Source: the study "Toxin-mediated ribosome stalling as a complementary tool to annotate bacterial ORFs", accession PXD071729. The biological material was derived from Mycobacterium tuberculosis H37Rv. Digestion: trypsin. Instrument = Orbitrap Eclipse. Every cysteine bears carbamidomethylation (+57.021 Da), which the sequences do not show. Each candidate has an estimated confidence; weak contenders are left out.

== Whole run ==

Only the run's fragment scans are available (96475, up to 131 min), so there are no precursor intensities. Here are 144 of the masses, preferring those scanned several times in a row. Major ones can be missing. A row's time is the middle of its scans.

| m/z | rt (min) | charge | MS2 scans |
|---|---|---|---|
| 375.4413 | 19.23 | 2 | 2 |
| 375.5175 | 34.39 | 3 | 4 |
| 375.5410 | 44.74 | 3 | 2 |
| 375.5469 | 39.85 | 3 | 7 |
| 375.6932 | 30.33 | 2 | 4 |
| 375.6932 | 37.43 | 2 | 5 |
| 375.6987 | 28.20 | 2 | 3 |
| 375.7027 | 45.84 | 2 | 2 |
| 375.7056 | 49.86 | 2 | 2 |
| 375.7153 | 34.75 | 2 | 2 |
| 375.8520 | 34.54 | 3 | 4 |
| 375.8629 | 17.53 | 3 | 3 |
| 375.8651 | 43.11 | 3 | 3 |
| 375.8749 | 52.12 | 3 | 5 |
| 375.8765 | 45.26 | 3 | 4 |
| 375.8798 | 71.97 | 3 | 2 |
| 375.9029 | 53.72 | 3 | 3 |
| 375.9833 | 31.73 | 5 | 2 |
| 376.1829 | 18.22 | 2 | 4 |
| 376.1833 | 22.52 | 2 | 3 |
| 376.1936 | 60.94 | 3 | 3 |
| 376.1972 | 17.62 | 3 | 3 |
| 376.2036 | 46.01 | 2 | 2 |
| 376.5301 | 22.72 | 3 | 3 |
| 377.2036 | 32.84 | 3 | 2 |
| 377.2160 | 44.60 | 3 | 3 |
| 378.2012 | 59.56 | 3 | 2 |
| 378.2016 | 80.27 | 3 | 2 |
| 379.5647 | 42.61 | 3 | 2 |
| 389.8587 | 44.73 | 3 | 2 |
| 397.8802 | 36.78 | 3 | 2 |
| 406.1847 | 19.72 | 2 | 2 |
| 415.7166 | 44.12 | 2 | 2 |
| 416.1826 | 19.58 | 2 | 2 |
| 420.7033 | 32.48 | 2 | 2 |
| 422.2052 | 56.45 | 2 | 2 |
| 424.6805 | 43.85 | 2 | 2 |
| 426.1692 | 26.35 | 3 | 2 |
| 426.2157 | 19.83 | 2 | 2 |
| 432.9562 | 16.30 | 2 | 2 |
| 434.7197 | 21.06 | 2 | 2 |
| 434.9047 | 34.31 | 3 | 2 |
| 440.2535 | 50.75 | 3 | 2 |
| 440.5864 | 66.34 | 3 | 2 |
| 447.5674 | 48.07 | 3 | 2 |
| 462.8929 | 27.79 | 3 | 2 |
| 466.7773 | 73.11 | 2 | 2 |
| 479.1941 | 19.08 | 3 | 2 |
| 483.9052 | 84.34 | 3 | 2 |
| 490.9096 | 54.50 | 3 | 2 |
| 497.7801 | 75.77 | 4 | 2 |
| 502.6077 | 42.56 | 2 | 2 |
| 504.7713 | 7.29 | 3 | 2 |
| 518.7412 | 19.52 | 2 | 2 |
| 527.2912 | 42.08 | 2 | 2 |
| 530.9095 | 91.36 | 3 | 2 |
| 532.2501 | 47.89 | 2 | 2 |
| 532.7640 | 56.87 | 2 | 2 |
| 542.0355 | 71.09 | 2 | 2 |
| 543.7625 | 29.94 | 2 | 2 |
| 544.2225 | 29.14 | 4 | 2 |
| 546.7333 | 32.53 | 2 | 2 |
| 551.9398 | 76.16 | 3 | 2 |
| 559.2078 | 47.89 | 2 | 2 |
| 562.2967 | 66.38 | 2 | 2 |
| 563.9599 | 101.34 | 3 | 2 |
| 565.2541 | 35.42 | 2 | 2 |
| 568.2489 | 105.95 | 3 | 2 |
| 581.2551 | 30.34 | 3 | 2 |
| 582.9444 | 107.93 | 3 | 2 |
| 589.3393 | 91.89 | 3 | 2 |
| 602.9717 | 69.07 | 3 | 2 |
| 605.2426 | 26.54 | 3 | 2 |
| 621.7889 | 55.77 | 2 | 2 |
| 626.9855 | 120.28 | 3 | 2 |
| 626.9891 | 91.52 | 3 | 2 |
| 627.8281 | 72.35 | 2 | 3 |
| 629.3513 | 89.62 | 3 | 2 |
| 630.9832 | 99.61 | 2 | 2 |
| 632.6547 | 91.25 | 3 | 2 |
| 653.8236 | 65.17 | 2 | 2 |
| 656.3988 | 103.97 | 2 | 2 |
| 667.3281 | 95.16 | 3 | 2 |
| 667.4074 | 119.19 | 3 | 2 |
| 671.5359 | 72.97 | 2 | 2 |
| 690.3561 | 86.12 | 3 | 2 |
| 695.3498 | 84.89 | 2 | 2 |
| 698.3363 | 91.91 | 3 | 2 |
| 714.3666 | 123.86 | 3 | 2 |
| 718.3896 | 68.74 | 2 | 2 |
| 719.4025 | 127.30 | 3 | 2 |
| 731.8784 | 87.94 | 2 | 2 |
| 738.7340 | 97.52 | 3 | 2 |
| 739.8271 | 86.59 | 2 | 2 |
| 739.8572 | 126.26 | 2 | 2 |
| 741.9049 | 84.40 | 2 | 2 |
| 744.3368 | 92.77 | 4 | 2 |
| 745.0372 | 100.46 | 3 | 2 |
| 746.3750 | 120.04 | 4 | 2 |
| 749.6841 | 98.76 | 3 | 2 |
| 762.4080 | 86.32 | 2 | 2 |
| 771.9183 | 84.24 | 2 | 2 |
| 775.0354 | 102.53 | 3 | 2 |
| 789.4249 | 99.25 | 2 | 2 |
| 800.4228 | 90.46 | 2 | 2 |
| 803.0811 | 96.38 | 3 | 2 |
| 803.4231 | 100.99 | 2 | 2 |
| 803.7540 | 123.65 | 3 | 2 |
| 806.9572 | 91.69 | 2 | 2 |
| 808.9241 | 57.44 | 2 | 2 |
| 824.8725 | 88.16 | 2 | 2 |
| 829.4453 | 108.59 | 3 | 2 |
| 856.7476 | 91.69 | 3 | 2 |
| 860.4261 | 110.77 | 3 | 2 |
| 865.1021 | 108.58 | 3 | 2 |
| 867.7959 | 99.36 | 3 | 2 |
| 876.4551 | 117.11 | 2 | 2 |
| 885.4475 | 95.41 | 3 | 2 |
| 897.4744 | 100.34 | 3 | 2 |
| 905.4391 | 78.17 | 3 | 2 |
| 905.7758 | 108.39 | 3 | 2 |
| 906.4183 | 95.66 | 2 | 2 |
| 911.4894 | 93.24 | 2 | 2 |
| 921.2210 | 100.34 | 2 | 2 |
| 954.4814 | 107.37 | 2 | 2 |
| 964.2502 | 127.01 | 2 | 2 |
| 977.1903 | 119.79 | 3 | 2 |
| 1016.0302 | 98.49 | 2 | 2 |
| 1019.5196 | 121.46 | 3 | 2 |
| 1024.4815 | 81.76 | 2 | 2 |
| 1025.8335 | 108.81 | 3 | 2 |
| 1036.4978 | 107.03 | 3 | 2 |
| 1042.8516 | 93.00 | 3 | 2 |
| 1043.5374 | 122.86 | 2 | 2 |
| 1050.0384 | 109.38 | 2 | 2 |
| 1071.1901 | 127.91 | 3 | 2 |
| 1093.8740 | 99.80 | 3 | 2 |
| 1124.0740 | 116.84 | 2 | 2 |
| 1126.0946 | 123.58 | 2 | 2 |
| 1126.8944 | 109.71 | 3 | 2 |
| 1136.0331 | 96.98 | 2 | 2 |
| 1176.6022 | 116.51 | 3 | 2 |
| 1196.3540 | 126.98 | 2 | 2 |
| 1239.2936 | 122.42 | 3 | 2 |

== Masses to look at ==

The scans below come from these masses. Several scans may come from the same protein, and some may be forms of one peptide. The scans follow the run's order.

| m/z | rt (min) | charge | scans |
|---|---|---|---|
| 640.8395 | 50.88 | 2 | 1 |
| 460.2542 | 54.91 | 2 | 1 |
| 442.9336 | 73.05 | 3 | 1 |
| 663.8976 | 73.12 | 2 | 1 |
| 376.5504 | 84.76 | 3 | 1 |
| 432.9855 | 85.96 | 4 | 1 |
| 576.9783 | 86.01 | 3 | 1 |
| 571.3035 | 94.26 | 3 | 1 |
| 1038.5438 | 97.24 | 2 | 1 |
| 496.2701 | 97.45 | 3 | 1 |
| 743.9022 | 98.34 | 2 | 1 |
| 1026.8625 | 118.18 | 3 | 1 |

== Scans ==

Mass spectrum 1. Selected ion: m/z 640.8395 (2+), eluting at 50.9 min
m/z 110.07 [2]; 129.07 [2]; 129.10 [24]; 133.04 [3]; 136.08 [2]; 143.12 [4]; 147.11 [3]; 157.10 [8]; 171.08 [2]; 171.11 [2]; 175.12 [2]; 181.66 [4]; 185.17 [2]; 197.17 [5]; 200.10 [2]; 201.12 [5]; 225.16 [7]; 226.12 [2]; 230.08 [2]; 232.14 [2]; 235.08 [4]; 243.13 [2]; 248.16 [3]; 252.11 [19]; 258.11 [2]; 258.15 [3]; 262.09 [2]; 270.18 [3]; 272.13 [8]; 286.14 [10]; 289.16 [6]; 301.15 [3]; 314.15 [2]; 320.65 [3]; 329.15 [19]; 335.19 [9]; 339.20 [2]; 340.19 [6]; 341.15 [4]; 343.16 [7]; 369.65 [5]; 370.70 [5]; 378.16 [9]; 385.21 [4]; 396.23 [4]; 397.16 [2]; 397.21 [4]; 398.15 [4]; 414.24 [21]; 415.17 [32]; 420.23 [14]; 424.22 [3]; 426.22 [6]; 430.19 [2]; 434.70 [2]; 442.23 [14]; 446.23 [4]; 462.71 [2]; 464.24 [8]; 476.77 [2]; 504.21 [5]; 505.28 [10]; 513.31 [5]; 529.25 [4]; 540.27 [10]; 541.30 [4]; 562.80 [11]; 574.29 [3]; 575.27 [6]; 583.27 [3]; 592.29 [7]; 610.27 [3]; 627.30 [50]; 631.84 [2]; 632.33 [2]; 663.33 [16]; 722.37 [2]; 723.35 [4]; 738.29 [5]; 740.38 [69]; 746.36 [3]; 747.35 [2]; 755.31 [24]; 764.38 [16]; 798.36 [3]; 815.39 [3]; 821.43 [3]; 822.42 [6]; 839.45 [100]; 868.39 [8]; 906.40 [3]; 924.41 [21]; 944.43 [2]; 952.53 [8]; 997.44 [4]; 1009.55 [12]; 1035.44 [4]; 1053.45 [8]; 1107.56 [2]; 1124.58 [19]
What each peak is: y1 +R 175.12, y2 +G 232.14, y3 +G 289.16, y4 +H 426.22, y5 +N 540.27, y6 +S 627.30, y6 2+ 314.15, y7 +L 740.38, y7 2+ 370.70, y8 +V 839.45, y8 2+ 420.23, y9 +I 952.53, y9 2+ 476.77, y10 +G 1009.55, y10 2+ 505.28, y11 +D 1124.58, y11 2+ 562.80, b2 +GV 157.10, b3 +D 272.13, b4 +G 329.15, b5 +I 442.23, b6 +V 541.30, y6-NH3 610.27, y7-H2O 722.37, y7-NH3 723.35, y8-H2O 821.43, y8-NH3 822.42, y11-NH3 1107.56, b5-H2O 424.22, a2 129.10, a4 301.15, a5 414.24, a6 513.31, precursor-H2O 2+ 631.84, precursor-NH3 2+ 632.33, internal-GI-CO 143.12, internal-GI 171.11, internal-LS 201.12, internal-GIV 270.18, internal-DGI 286.14, internal-VDGI 385.21, imm(H) 110.07
Candidates: {"GVDGIVLSNHGGR": "99%"}
Probably mixed in: NHYPQDLECTAQESTK (3+, m/z 640.95): y1 147.11, y2 248.16, b2 252.11, y3 335.19, b3 415.17, y4 464.24, y5 592.29, y6 663.33, b6 755.31, y7 764.38, b7 868.39, y8 924.41, b8 997.44, y9 1053.45

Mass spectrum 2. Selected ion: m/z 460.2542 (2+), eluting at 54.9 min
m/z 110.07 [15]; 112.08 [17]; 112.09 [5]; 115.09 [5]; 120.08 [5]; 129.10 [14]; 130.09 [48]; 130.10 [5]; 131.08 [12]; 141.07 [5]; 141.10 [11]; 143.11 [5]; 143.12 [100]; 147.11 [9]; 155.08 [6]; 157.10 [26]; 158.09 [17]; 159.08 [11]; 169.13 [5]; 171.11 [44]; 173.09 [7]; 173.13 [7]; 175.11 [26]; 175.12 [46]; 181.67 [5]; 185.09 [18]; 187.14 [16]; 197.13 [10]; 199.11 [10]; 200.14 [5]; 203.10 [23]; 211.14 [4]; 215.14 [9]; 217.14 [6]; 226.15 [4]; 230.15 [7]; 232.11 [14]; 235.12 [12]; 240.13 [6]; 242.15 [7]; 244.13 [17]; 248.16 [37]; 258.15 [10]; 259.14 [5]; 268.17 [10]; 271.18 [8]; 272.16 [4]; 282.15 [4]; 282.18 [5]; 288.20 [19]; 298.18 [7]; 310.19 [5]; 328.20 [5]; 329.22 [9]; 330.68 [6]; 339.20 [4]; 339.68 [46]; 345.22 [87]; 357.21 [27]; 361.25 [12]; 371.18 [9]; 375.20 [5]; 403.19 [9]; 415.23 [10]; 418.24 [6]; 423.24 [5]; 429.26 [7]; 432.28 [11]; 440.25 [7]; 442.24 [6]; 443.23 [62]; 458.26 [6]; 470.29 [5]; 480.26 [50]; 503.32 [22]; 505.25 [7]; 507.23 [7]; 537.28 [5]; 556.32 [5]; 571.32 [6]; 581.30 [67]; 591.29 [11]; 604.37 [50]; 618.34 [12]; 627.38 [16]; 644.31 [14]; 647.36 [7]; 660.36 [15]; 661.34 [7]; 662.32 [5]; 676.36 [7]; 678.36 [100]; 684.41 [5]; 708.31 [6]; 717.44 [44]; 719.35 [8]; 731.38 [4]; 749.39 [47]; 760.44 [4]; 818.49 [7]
What each peak is: y1 +R 175.12, y3 +FT 423.24, y4 +G 480.26, y5 +T 581.30, y6 +P 678.36, y6 2+ 339.68, y7 +A 749.39, y7 2+ 375.20, b2 +GI 171.11, b3 +A 242.15, b4 +P 339.20, b5 +T 440.25, y1-NH3 158.09, y2-NH3 259.14, y5-H2O 2+ 282.15, y6-NH3 661.34, y6-H2O 2+ 330.68, y7-H2O 731.38, a2 143.12, internal-IAP 282.18, imm(R-NH3) 112.09, imm(F) 120.08
Candidates: {"GIAPTGFTR": "99%"}

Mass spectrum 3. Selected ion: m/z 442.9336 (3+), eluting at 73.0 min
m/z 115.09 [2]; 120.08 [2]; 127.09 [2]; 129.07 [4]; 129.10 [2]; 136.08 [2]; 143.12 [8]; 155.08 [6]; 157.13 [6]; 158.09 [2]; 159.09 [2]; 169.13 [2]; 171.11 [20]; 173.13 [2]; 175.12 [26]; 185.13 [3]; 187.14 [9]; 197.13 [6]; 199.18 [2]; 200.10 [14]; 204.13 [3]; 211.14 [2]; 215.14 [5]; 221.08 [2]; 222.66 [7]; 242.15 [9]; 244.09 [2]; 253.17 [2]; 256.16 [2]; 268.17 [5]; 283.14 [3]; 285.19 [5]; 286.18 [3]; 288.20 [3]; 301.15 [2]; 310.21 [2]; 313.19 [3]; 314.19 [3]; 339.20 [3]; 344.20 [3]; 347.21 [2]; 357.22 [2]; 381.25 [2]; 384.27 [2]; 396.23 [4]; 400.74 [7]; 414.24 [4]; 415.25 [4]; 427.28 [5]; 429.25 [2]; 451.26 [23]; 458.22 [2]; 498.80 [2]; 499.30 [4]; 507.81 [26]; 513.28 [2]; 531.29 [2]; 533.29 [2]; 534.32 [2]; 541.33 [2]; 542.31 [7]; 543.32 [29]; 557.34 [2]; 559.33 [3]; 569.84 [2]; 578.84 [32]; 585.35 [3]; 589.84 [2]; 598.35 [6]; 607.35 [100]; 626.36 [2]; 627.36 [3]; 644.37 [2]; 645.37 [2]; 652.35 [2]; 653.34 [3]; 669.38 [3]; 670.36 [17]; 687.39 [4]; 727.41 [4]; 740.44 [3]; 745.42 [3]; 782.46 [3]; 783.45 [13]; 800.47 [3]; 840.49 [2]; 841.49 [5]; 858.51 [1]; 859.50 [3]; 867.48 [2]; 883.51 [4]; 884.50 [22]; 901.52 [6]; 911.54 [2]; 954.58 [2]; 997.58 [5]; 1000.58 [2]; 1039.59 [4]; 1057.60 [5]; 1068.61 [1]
What each peak is: y1 +R 175.12, y3 2+ +LR 222.66, y4 +D 559.33, y5 +Q 687.39, y5 2+ 344.20, y6 +I 800.47, y6 2+ 400.74, y7 +T 901.52, y7 2+ 451.26, y8 2+ +L 507.81, y9 2+ +A 543.32, y10 2+ +A 578.84, y11 2+ +G 607.35, b2 +LG 171.11, b3 +A 242.15, b4 +A 313.19, y1-NH3 158.09, y3-NH3 427.28, y4-H2O 541.33, y4-NH3 542.31, y5-H2O 669.38, y5-NH3 670.36, y6-H2O 782.46, y6-NH3 783.45, y7-H2O 883.51, y7-NH3 884.50, y8-NH3 997.58, y8-H2O 2+ 498.80, y8-NH3 2+ 499.30, y9-NH3 1068.61, y9-H2O 2+ 534.32, y10-H2O 2+ 569.84, y11-H2O 2+ 598.35, a2 143.12, a4 285.19, internal-GA 129.07, internal-AL-CO 157.13, internal-AL 185.13, internal-LT-CO 187.14, internal-LT-H2O 197.13, internal-GAA 200.10, internal-LT 215.14, internal-QD 244.09, internal-AAL 256.16, internal-ALT-H2O 268.17, internal-ALT 286.18, internal-AALT 357.22, internal-TIQD 458.22, internal-QDLR 513.28
Candidates: {"LGAALTIQDLRR": "99%"}

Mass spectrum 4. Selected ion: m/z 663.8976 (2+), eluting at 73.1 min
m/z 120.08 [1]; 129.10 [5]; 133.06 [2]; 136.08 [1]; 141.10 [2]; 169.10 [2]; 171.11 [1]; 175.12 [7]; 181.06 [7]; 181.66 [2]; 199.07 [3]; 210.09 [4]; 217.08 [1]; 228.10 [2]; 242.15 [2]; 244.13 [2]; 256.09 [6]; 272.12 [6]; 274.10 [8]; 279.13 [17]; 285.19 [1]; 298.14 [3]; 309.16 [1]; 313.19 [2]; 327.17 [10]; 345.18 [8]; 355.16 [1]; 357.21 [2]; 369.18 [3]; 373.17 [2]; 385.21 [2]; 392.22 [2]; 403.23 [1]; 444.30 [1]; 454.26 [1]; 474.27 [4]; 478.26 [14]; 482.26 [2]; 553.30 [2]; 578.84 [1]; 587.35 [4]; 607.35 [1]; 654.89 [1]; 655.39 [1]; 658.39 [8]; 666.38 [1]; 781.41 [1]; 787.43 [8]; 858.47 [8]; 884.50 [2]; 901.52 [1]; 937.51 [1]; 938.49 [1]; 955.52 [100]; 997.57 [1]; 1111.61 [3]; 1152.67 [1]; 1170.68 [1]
Same neutral mass as scan 3, at another charge and at about the same time. Recurring here: scan 3's b2, b3, b4, y1, y7, y10 2+ and y11 2+.
What each peak is: y1 +R 175.12, y3 +LR 444.30, y7 901.52, y10 2+ +AAL 578.84, y11 2+ +G 607.35, b2 +LG 171.11, b3 +A 242.15, b4 +A 313.19, b11 1152.67, y7-NH3 884.50, y8-NH3 997.57, a4 285.19, precursor-H2O 2+ 654.89, precursor-NH3 2+ 655.39
Candidates: {"LGAALTIQDLRR": "90%"}

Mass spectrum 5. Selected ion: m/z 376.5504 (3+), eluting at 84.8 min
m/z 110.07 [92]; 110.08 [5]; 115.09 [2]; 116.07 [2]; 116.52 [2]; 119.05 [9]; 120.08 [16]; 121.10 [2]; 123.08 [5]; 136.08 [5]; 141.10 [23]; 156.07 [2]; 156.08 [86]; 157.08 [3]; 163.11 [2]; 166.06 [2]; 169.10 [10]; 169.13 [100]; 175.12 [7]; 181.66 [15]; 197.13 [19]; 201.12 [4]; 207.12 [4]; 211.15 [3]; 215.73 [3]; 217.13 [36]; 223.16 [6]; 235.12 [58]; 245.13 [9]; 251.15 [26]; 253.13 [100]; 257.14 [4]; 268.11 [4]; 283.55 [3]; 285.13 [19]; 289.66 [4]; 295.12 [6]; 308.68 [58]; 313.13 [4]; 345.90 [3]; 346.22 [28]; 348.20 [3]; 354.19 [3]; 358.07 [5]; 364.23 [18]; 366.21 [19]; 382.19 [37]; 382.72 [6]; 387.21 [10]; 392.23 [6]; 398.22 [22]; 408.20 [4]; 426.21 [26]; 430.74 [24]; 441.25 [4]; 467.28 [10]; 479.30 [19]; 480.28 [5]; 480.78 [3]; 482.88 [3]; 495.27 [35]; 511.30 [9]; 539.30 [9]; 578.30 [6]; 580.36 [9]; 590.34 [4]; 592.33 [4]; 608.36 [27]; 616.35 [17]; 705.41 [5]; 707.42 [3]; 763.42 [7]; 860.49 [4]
What each peak is: y1 +H 156.08, y2 +P 253.13, y3 +L 366.21, y4 +L 479.30, y5 +H 616.35, y5 2+ 308.68, y6 +F 763.42, y7 2+ +P 430.74, y8 2+ +V 480.28, b2 +AP 169.10, y2-H2O 235.12, y3-H2O 348.20, a2 141.10, internal-PV-CO 169.13, internal-PV 197.13, internal-LP 211.15, internal-PF-CO 217.13, internal-HL-CO 223.16, internal-PF 245.13, internal-HL 251.15, internal-FH-CO 257.14, internal-FH 285.13, internal-HLL 364.23, internal-PFH 382.19, internal-FHL 398.22, internal-PVPF 441.25, internal-PFHL 495.27, internal-FHLL 511.30, internal-PVPFH 578.30, internal-PFHLL 608.36, internal-PFHLLP 705.41, imm(H) 110.07, imm(F) 120.08
Candidates: {"APVPFHLLPH": "99%"}

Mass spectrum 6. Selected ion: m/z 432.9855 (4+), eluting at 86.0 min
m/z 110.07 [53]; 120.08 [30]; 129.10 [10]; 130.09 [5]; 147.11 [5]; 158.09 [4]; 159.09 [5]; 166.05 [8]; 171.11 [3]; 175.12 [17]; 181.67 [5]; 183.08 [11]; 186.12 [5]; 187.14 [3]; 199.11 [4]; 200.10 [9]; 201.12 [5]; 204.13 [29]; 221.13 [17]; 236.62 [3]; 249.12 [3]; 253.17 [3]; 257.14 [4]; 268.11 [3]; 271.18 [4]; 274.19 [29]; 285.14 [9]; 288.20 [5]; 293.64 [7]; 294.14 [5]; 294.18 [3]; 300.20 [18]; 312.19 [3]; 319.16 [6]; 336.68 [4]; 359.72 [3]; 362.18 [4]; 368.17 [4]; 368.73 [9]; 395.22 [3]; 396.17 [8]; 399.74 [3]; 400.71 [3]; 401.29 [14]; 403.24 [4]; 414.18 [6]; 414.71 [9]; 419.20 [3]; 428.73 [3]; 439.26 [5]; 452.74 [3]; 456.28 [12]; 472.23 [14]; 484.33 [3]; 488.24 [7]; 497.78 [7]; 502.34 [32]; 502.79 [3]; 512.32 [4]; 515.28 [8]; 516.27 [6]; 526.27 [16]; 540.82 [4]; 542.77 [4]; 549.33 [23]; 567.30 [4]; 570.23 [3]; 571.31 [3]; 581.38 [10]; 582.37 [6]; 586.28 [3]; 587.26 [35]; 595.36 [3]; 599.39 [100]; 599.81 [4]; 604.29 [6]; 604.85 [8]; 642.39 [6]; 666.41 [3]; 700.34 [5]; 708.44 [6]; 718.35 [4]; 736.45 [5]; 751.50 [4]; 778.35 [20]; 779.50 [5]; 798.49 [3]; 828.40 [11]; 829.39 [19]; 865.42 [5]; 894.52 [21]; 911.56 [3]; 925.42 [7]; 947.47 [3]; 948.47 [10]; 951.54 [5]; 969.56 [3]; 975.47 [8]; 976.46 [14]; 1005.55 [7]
What each peak is: y1 +R 175.12, y2 +L 288.20, y3 +I 401.29, y4 +T 502.34, y5 +P 599.39, y5 2+ 300.20, y6 +H 736.45, y6 2+ 368.73, b5 604.29, y2-NH3 271.18, y4-H2O 484.33, y5-H2O 581.38, y6-H2O 2+ 359.72, y8-H2O 2+ 497.78, b4-NH3 472.23, b4-NH3 2+ 236.62, b5-H2O 586.28, b5-NH3 587.26, b5-H2O 2+ 293.64, b6-NH3 700.34, b7-H2O 828.40, b7-NH3 829.39, b7-H2O 2+ 414.71, b8-H2O 975.47, b8-NH3 976.46, b8-H2O 2+ 488.24, a2 158.09, precursor-NH3 4+ 428.73, internal-PT-CO 171.11, internal-PT 199.11, internal-FH-CO 257.14, internal-FH 285.14, internal-PTI-H2O 294.18, internal-PTI 312.19, internal-EFH-H2O 396.17, internal-EFH 414.18, internal-FRD 419.20, imm(H) 110.07, imm(F) 120.08
Candidates: {"QGFRDIEFHPTILR": "99%"}

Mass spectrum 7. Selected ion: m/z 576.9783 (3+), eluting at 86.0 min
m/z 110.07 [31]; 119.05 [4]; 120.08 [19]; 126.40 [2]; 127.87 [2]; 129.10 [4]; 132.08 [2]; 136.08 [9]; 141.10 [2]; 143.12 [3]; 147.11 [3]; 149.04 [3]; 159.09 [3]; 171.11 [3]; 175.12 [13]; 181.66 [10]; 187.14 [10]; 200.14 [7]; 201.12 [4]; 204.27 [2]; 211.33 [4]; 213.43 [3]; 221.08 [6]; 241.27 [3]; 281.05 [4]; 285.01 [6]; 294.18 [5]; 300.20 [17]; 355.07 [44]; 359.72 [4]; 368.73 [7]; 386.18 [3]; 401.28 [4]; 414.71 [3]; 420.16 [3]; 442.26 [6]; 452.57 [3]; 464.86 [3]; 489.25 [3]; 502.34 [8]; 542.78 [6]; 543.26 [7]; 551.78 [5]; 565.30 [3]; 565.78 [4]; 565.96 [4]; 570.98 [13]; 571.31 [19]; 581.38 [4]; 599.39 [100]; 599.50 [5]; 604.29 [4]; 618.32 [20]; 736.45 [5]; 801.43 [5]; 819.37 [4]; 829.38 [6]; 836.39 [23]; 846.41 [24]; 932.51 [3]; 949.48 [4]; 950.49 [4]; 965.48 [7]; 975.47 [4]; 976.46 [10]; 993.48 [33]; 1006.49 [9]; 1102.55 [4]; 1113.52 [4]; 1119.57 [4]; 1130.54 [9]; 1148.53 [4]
Same neutral mass as scan 6, at another charge and at about the same time. Recurring here: scan 6's b5, y1, y3, y4, y5, y5 2+, y6 and y6 2+.
What each peak is: y1 +R 175.12, y3 +IL 401.28, y4 +T 502.34, y5 +P 599.39, y5 2+ 300.20, y6 +H 736.45, y6 2+ 368.73, y7 2+ +F 442.26, b4 489.25, b5 +D 604.29, b7 +IE 846.41, b8 +F 993.48, b9 +H 1130.54, b9 2+ 565.78, y5-H2O 581.38, y6-H2O 2+ 359.72, b7-NH3 829.38, b7-H2O 2+ 414.71, b8-H2O 975.47, b8-NH3 976.46, b9-NH3 1113.52, a8 965.48, precursor-H2O 3+ 570.98, precursor-NH3 3+ 571.31, imm(H) 110.07, imm(F) 120.08
Candidates: {"QGFRDIEFHPTILR": "99%"}

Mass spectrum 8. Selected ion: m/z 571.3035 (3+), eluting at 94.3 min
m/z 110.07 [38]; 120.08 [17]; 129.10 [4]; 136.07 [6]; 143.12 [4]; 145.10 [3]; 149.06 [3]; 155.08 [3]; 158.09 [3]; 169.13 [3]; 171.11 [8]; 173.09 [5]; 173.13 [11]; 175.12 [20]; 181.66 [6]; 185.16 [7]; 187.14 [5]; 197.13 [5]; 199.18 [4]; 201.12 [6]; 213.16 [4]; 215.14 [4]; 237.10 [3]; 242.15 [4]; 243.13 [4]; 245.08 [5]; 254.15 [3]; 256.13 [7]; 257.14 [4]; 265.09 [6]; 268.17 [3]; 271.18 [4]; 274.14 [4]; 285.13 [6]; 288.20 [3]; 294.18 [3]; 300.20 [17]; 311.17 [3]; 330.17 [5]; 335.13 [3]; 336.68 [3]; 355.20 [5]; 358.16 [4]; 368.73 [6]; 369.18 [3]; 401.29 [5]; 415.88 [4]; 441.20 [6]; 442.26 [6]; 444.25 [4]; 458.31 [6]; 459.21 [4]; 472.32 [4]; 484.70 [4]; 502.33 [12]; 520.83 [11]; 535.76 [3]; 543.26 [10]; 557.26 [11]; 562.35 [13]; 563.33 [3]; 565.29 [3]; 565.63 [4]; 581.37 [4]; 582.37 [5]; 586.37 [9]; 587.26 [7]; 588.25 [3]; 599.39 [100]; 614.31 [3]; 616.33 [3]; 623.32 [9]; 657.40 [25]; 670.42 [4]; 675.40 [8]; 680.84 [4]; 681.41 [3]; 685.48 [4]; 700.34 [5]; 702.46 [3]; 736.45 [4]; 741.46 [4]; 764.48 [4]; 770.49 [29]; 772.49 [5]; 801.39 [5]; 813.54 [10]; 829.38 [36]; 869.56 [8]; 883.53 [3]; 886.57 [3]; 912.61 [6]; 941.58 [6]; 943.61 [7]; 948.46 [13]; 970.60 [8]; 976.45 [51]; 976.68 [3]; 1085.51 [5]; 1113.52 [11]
Compared with scan 6, this peptide measures about 17.02 Da lighter. Shared peaks include scan 6's y1, y2, y3, y4, y5, y5 2+, y6 and y6 2+. Moved by the same mass: that scan's b5 to 587.26.
What each peak is: y1 +R 175.12, y2 +L 288.20, y3 +I 401.29, y4 +T 502.33, y5 +P 599.39, y5 2+ 300.20, y6 +H 736.45, y6 2+ 368.73, y7 2+ +F 442.26, b5 587.26, b6 +I 700.34, b7 +E 829.38, b8 +F 976.45, b9 +H 1113.52, b9 2+ 557.26, y1-NH3 158.09, y2-NH3 271.18, y5-H2O 581.37, y5-NH3 582.37, a7 801.39, a8 948.46, a9 1085.51, precursor-H2O 3+ 565.29, precursor-NH3 3+ 565.63, internal-TI-CO 187.14, internal-TI-H2O 197.13, internal-TI 215.14, internal-IE 243.13, internal-FH 285.13, internal-DIE 358.16, imm(H) 110.07, imm(F) 120.08
Candidates: {"[-17.0265]-QGFRDIEFHPTILR": "99%"}

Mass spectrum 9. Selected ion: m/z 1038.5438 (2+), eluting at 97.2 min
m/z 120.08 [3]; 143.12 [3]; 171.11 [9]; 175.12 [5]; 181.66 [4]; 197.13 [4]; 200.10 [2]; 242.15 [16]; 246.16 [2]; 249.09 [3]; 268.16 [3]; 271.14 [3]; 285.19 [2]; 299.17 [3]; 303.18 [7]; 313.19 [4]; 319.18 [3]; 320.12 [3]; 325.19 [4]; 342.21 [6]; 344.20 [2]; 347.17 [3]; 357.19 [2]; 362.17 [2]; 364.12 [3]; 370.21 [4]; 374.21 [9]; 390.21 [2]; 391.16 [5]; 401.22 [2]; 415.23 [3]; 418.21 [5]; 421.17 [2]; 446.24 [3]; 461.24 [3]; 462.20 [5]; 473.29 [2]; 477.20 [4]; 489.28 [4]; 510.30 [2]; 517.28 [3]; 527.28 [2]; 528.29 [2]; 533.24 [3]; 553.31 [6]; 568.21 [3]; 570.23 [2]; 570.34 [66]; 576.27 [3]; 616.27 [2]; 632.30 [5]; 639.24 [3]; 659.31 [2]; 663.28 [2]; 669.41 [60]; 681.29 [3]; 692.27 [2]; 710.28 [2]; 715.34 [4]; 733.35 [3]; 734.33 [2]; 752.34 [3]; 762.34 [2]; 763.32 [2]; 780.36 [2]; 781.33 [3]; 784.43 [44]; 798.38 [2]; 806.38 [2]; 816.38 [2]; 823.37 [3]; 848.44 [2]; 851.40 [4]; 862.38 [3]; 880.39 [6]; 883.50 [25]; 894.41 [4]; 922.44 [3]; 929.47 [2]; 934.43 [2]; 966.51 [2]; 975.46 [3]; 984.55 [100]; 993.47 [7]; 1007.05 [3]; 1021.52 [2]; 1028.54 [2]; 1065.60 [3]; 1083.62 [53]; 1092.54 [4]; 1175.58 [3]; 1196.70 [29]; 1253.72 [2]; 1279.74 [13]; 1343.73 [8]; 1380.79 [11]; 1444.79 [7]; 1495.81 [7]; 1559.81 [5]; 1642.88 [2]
What each peak is: y1 +R 175.12, y2 +A 246.16, y3 +G 303.18, y4 +A 374.21, y5 +V 473.29, y6 +P 570.34, y7 +V 669.41, y8 +D 784.43, y9 +V 883.50, y10 +T 984.55, y11 +V 1083.62, y12 +L 1196.70, y13 +M[+15.9949] 1343.73, y14 +T 1444.79, y15 +D 1559.81, b2 +VA 171.11, b3 +A 242.15, b4 +A 313.19, b5 +G 370.21, b6 +F 517.28, b7 +D 632.30, b8 +T 733.35, b9 +M[+15.9949] 880.39, b10 +L 993.47, b11 +V 1092.54, y4-NH3 357.19, y6-NH3 553.31, y11-H2O 1065.60, y13-CH4SO 1279.74, y14-CH4SO 1380.79, y15-CH4SO 1495.81, y16-CH4SO 1642.88, b8-H2O 715.34, b9-CH4SO 816.38, b9-H2O 862.38, b10-CH4SO 929.47, b10-H2O 975.46, b11-CH4SO 1028.54, b12-H2O 1175.58, a2 143.12, a4 285.19, a5 342.21, a6 489.28, internal-VP 197.13, internal-AAG 200.10, internal-TM[+15.9949] 249.09, internal-PVA 268.16, internal-AAAG 271.14, internal-VAGA 299.17, internal-GFD 320.12, internal-PVAG 325.19, internal-AAGF 347.17, internal-TM[+15.9949]L 362.17, internal-DTM[+15.9949] 364.12, internal-AGFD 391.16, internal-GFDT 421.17, internal-TM[+15.9949]LV 461.24, internal-DTM[+15.9949]L 477.20, imm(F) 120.08
Candidates: {"VAAAGFDTM[+15.9949]LVTVDVPVAGAR": "99%"}

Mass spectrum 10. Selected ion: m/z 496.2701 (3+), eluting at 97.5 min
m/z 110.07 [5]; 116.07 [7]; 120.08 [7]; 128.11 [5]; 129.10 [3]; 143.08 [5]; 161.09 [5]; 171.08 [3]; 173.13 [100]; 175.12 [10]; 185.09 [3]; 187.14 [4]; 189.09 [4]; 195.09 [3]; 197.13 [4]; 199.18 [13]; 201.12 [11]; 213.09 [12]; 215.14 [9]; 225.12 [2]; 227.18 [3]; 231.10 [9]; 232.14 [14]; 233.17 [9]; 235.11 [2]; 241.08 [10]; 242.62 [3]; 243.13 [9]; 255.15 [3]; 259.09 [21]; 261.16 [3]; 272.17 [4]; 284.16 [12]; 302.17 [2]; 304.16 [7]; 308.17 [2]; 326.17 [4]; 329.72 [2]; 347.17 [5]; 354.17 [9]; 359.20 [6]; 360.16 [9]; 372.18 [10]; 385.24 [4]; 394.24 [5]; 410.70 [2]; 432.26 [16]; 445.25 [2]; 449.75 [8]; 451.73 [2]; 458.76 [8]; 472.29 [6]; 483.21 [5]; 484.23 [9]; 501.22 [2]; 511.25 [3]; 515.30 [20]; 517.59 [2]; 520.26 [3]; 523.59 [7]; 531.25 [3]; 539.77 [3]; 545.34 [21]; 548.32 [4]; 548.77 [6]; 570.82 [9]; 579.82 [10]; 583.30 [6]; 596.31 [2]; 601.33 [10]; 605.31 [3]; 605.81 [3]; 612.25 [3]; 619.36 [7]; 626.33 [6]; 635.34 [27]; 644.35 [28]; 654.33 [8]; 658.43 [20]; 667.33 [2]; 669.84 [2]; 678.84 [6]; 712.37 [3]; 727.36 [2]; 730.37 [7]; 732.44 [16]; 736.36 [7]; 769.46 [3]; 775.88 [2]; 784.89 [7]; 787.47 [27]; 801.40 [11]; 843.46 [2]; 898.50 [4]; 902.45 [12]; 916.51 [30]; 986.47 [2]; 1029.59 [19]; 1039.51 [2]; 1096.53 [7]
What each peak is: y1 +R 175.12, y2 +P 272.17, y3 +S 359.20, y4 +L 472.29, y5 +E 601.33, y6 +E 730.37, y7 +L 843.46, b2 +LL 227.18, b6 644.35, y2-NH3 255.15, y6-H2O 712.37, y12-NH3 2+ 678.84, b6-H2O 626.33, a2 199.18
Candidates: {"LLGVTCLEELSPR": "90%"}
Probably mixed in: STIIPDFIGHTFAVHDGR (4+, m/z 496.51): b2 189.09, y2 232.14, b3 302.17, y3 347.17, y4 484.23, y6 654.33, y7 801.40, y8 902.45, y9 1039.51, y10 1096.53

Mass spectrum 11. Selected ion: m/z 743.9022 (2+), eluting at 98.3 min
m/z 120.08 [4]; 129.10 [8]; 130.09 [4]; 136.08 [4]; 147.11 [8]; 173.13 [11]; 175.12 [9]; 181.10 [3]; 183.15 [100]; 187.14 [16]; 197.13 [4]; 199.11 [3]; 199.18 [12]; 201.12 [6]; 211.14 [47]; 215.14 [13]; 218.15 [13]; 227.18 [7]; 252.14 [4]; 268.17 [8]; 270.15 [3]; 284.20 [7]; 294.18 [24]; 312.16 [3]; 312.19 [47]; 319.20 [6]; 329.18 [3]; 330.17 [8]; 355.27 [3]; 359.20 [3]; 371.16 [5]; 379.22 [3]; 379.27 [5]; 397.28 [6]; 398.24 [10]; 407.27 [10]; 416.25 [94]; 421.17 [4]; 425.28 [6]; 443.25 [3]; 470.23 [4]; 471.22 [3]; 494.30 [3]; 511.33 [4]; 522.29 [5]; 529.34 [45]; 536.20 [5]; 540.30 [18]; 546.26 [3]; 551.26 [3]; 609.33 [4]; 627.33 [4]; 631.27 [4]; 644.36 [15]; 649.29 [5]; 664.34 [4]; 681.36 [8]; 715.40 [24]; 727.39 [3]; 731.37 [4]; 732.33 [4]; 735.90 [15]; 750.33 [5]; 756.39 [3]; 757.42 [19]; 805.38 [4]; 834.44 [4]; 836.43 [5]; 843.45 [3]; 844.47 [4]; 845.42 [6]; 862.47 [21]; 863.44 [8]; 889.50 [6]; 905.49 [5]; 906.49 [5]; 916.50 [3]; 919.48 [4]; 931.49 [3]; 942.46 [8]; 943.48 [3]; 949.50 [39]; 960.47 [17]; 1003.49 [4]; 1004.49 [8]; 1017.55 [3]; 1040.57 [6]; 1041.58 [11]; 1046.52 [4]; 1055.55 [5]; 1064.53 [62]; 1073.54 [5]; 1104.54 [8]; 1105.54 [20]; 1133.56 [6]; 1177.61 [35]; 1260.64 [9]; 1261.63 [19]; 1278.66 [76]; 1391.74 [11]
Same neutral mass as scan 10, in a different charge state. Recurring here: that scan's b2, y1, y3 and y7.
What each peak is: y1 +R 175.12, y3 +SP 359.20, y7 843.45, y8 +C 1003.49, y9 +T 1104.54, y11 +GV 1260.64, b2 +LL 227.18, b3 +G 284.20, b7 757.42, a2 199.18
Candidates: {"LLGVTCLEELSPR": "90%"}
Probably mixed in: NHDAILLGAIGDPSVPSGVLER (3+, m/z 744.07): b5 551.26, b6 664.34, b9 905.49, y10 1040.57

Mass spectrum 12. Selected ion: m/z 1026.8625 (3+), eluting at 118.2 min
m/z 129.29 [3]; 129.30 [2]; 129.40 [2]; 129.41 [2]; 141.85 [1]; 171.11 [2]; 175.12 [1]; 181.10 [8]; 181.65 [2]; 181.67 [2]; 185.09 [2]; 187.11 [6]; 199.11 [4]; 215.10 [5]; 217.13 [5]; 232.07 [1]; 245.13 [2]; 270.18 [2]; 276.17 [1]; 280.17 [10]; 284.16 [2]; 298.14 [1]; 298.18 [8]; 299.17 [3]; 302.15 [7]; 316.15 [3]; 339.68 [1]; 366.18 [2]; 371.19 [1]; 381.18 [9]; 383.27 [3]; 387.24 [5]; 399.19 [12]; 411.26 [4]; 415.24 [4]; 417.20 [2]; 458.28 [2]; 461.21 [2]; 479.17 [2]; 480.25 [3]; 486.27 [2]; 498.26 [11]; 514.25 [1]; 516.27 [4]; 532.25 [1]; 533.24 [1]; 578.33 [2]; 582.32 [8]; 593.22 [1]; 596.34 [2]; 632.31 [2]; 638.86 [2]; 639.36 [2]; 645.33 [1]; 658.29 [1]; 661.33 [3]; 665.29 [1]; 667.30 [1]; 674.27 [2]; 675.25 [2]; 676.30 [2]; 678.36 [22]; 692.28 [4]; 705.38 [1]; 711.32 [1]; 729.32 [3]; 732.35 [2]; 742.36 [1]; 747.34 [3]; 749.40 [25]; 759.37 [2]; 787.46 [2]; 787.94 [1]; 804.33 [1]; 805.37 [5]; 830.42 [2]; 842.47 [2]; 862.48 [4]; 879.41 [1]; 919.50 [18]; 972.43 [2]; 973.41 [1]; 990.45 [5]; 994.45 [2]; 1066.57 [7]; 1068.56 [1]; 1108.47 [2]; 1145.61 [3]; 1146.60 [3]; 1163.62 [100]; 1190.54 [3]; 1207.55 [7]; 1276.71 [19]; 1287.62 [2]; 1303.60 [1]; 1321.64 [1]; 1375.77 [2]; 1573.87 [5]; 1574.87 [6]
Against scan 2, the neutral mass is about 2159.07 Da heavier. The peaks in common include scan 2's y1, y6, y6 2+ and y7.
What each peak is: y1 +R 175.12, y2 +T 276.17, y6 678.36, y6 2+ 339.68, y7 +A 749.40, y8 +I 862.48, y9 +G 919.50, y10 +F 1066.57, y11 +P 1163.62, y11 2+ 582.32, y12 +L 1276.71, y12 2+ 638.86, y13 +V 1375.77, y15 +PT 1573.87, b2 +DV 215.10, b3 +T 316.15, b4 +T 417.20, b5 +V 516.27, b6 +C 676.30, b7 +A 747.34, b10 +GW[+3.9949]N 1108.47, b11 +V 1207.55, y6-NH3 661.33, y11-H2O 1145.61, y11-NH3 1146.60, y16-H2O 2+ 842.47, b3-H2O 298.14, b4-H2O 399.19, b5-H2O 498.26, b6-H2O 658.29, b7-H2O 729.32, b12-NH3 1303.60, a2 187.11, internal-LG 171.11, internal-PT-H2O 181.10, internal-PT 199.11, internal-PF-CO 217.13, internal-CA 232.07, internal-PF 245.13, internal-VLG 270.18, internal-PTV-H2O 280.17, internal-PTV 298.18, internal-LGQ 299.17, internal-PFG 302.15, internal-PTVL 411.26, internal-LPFG 415.24, internal-GW[+3.9949]NV 461.21, internal-CAGW[+3.9949] 479.17, internal-PFGIA 486.27, y12 2+ 13C 639.36, y15 13C 1574.87
Candidates: {"DVTTVCAGW[+3.9949]NVLGQPTVLPFGIAPTGFTR": "60%"}

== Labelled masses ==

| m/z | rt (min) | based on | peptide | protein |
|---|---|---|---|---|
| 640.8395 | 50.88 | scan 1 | GVDGIVLSNHGGR | lldD |
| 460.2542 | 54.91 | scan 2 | GIAPTGFTR | lldD |
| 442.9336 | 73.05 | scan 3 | LGAALTIQDLRR | lldD |
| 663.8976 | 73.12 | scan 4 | LGAALTIQDLRR | lldD |
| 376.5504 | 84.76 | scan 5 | APVPFHLLPH | lldD |
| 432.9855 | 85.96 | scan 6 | QGFRDIEFHPTILR | lldD |
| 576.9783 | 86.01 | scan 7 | QGFRDIEFHPTILR | lldD |
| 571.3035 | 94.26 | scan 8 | [-17.0265]-QGFRDIEFHPTILR | lldD |
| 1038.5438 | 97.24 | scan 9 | VAAAGFDTM[+15.9949]LVTVDVPVAGAR | lldD |
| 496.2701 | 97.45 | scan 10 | LLGVTCLEELSPR | lldD |
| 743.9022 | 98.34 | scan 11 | LLGVTCLEELSPR | lldD |
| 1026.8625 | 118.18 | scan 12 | DVTTVCAGW[+3.9949]NVLGQPTVLPFGIAPTGFTR (uncertain) | lldD, if the peptide is right |

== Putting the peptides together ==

- Scans 1, 2, 3, 4, 5, 6, 7, 8, 9, 10 and 11: 7 peptides of Putative L-lactate dehydrogenase (lldD, P9WND5). These scans cover residues 31-42, 71-84, 105-113, 176-196, 292-304, 309-318 and 387-399 of its 414 residues. Scan 12 may belong here too.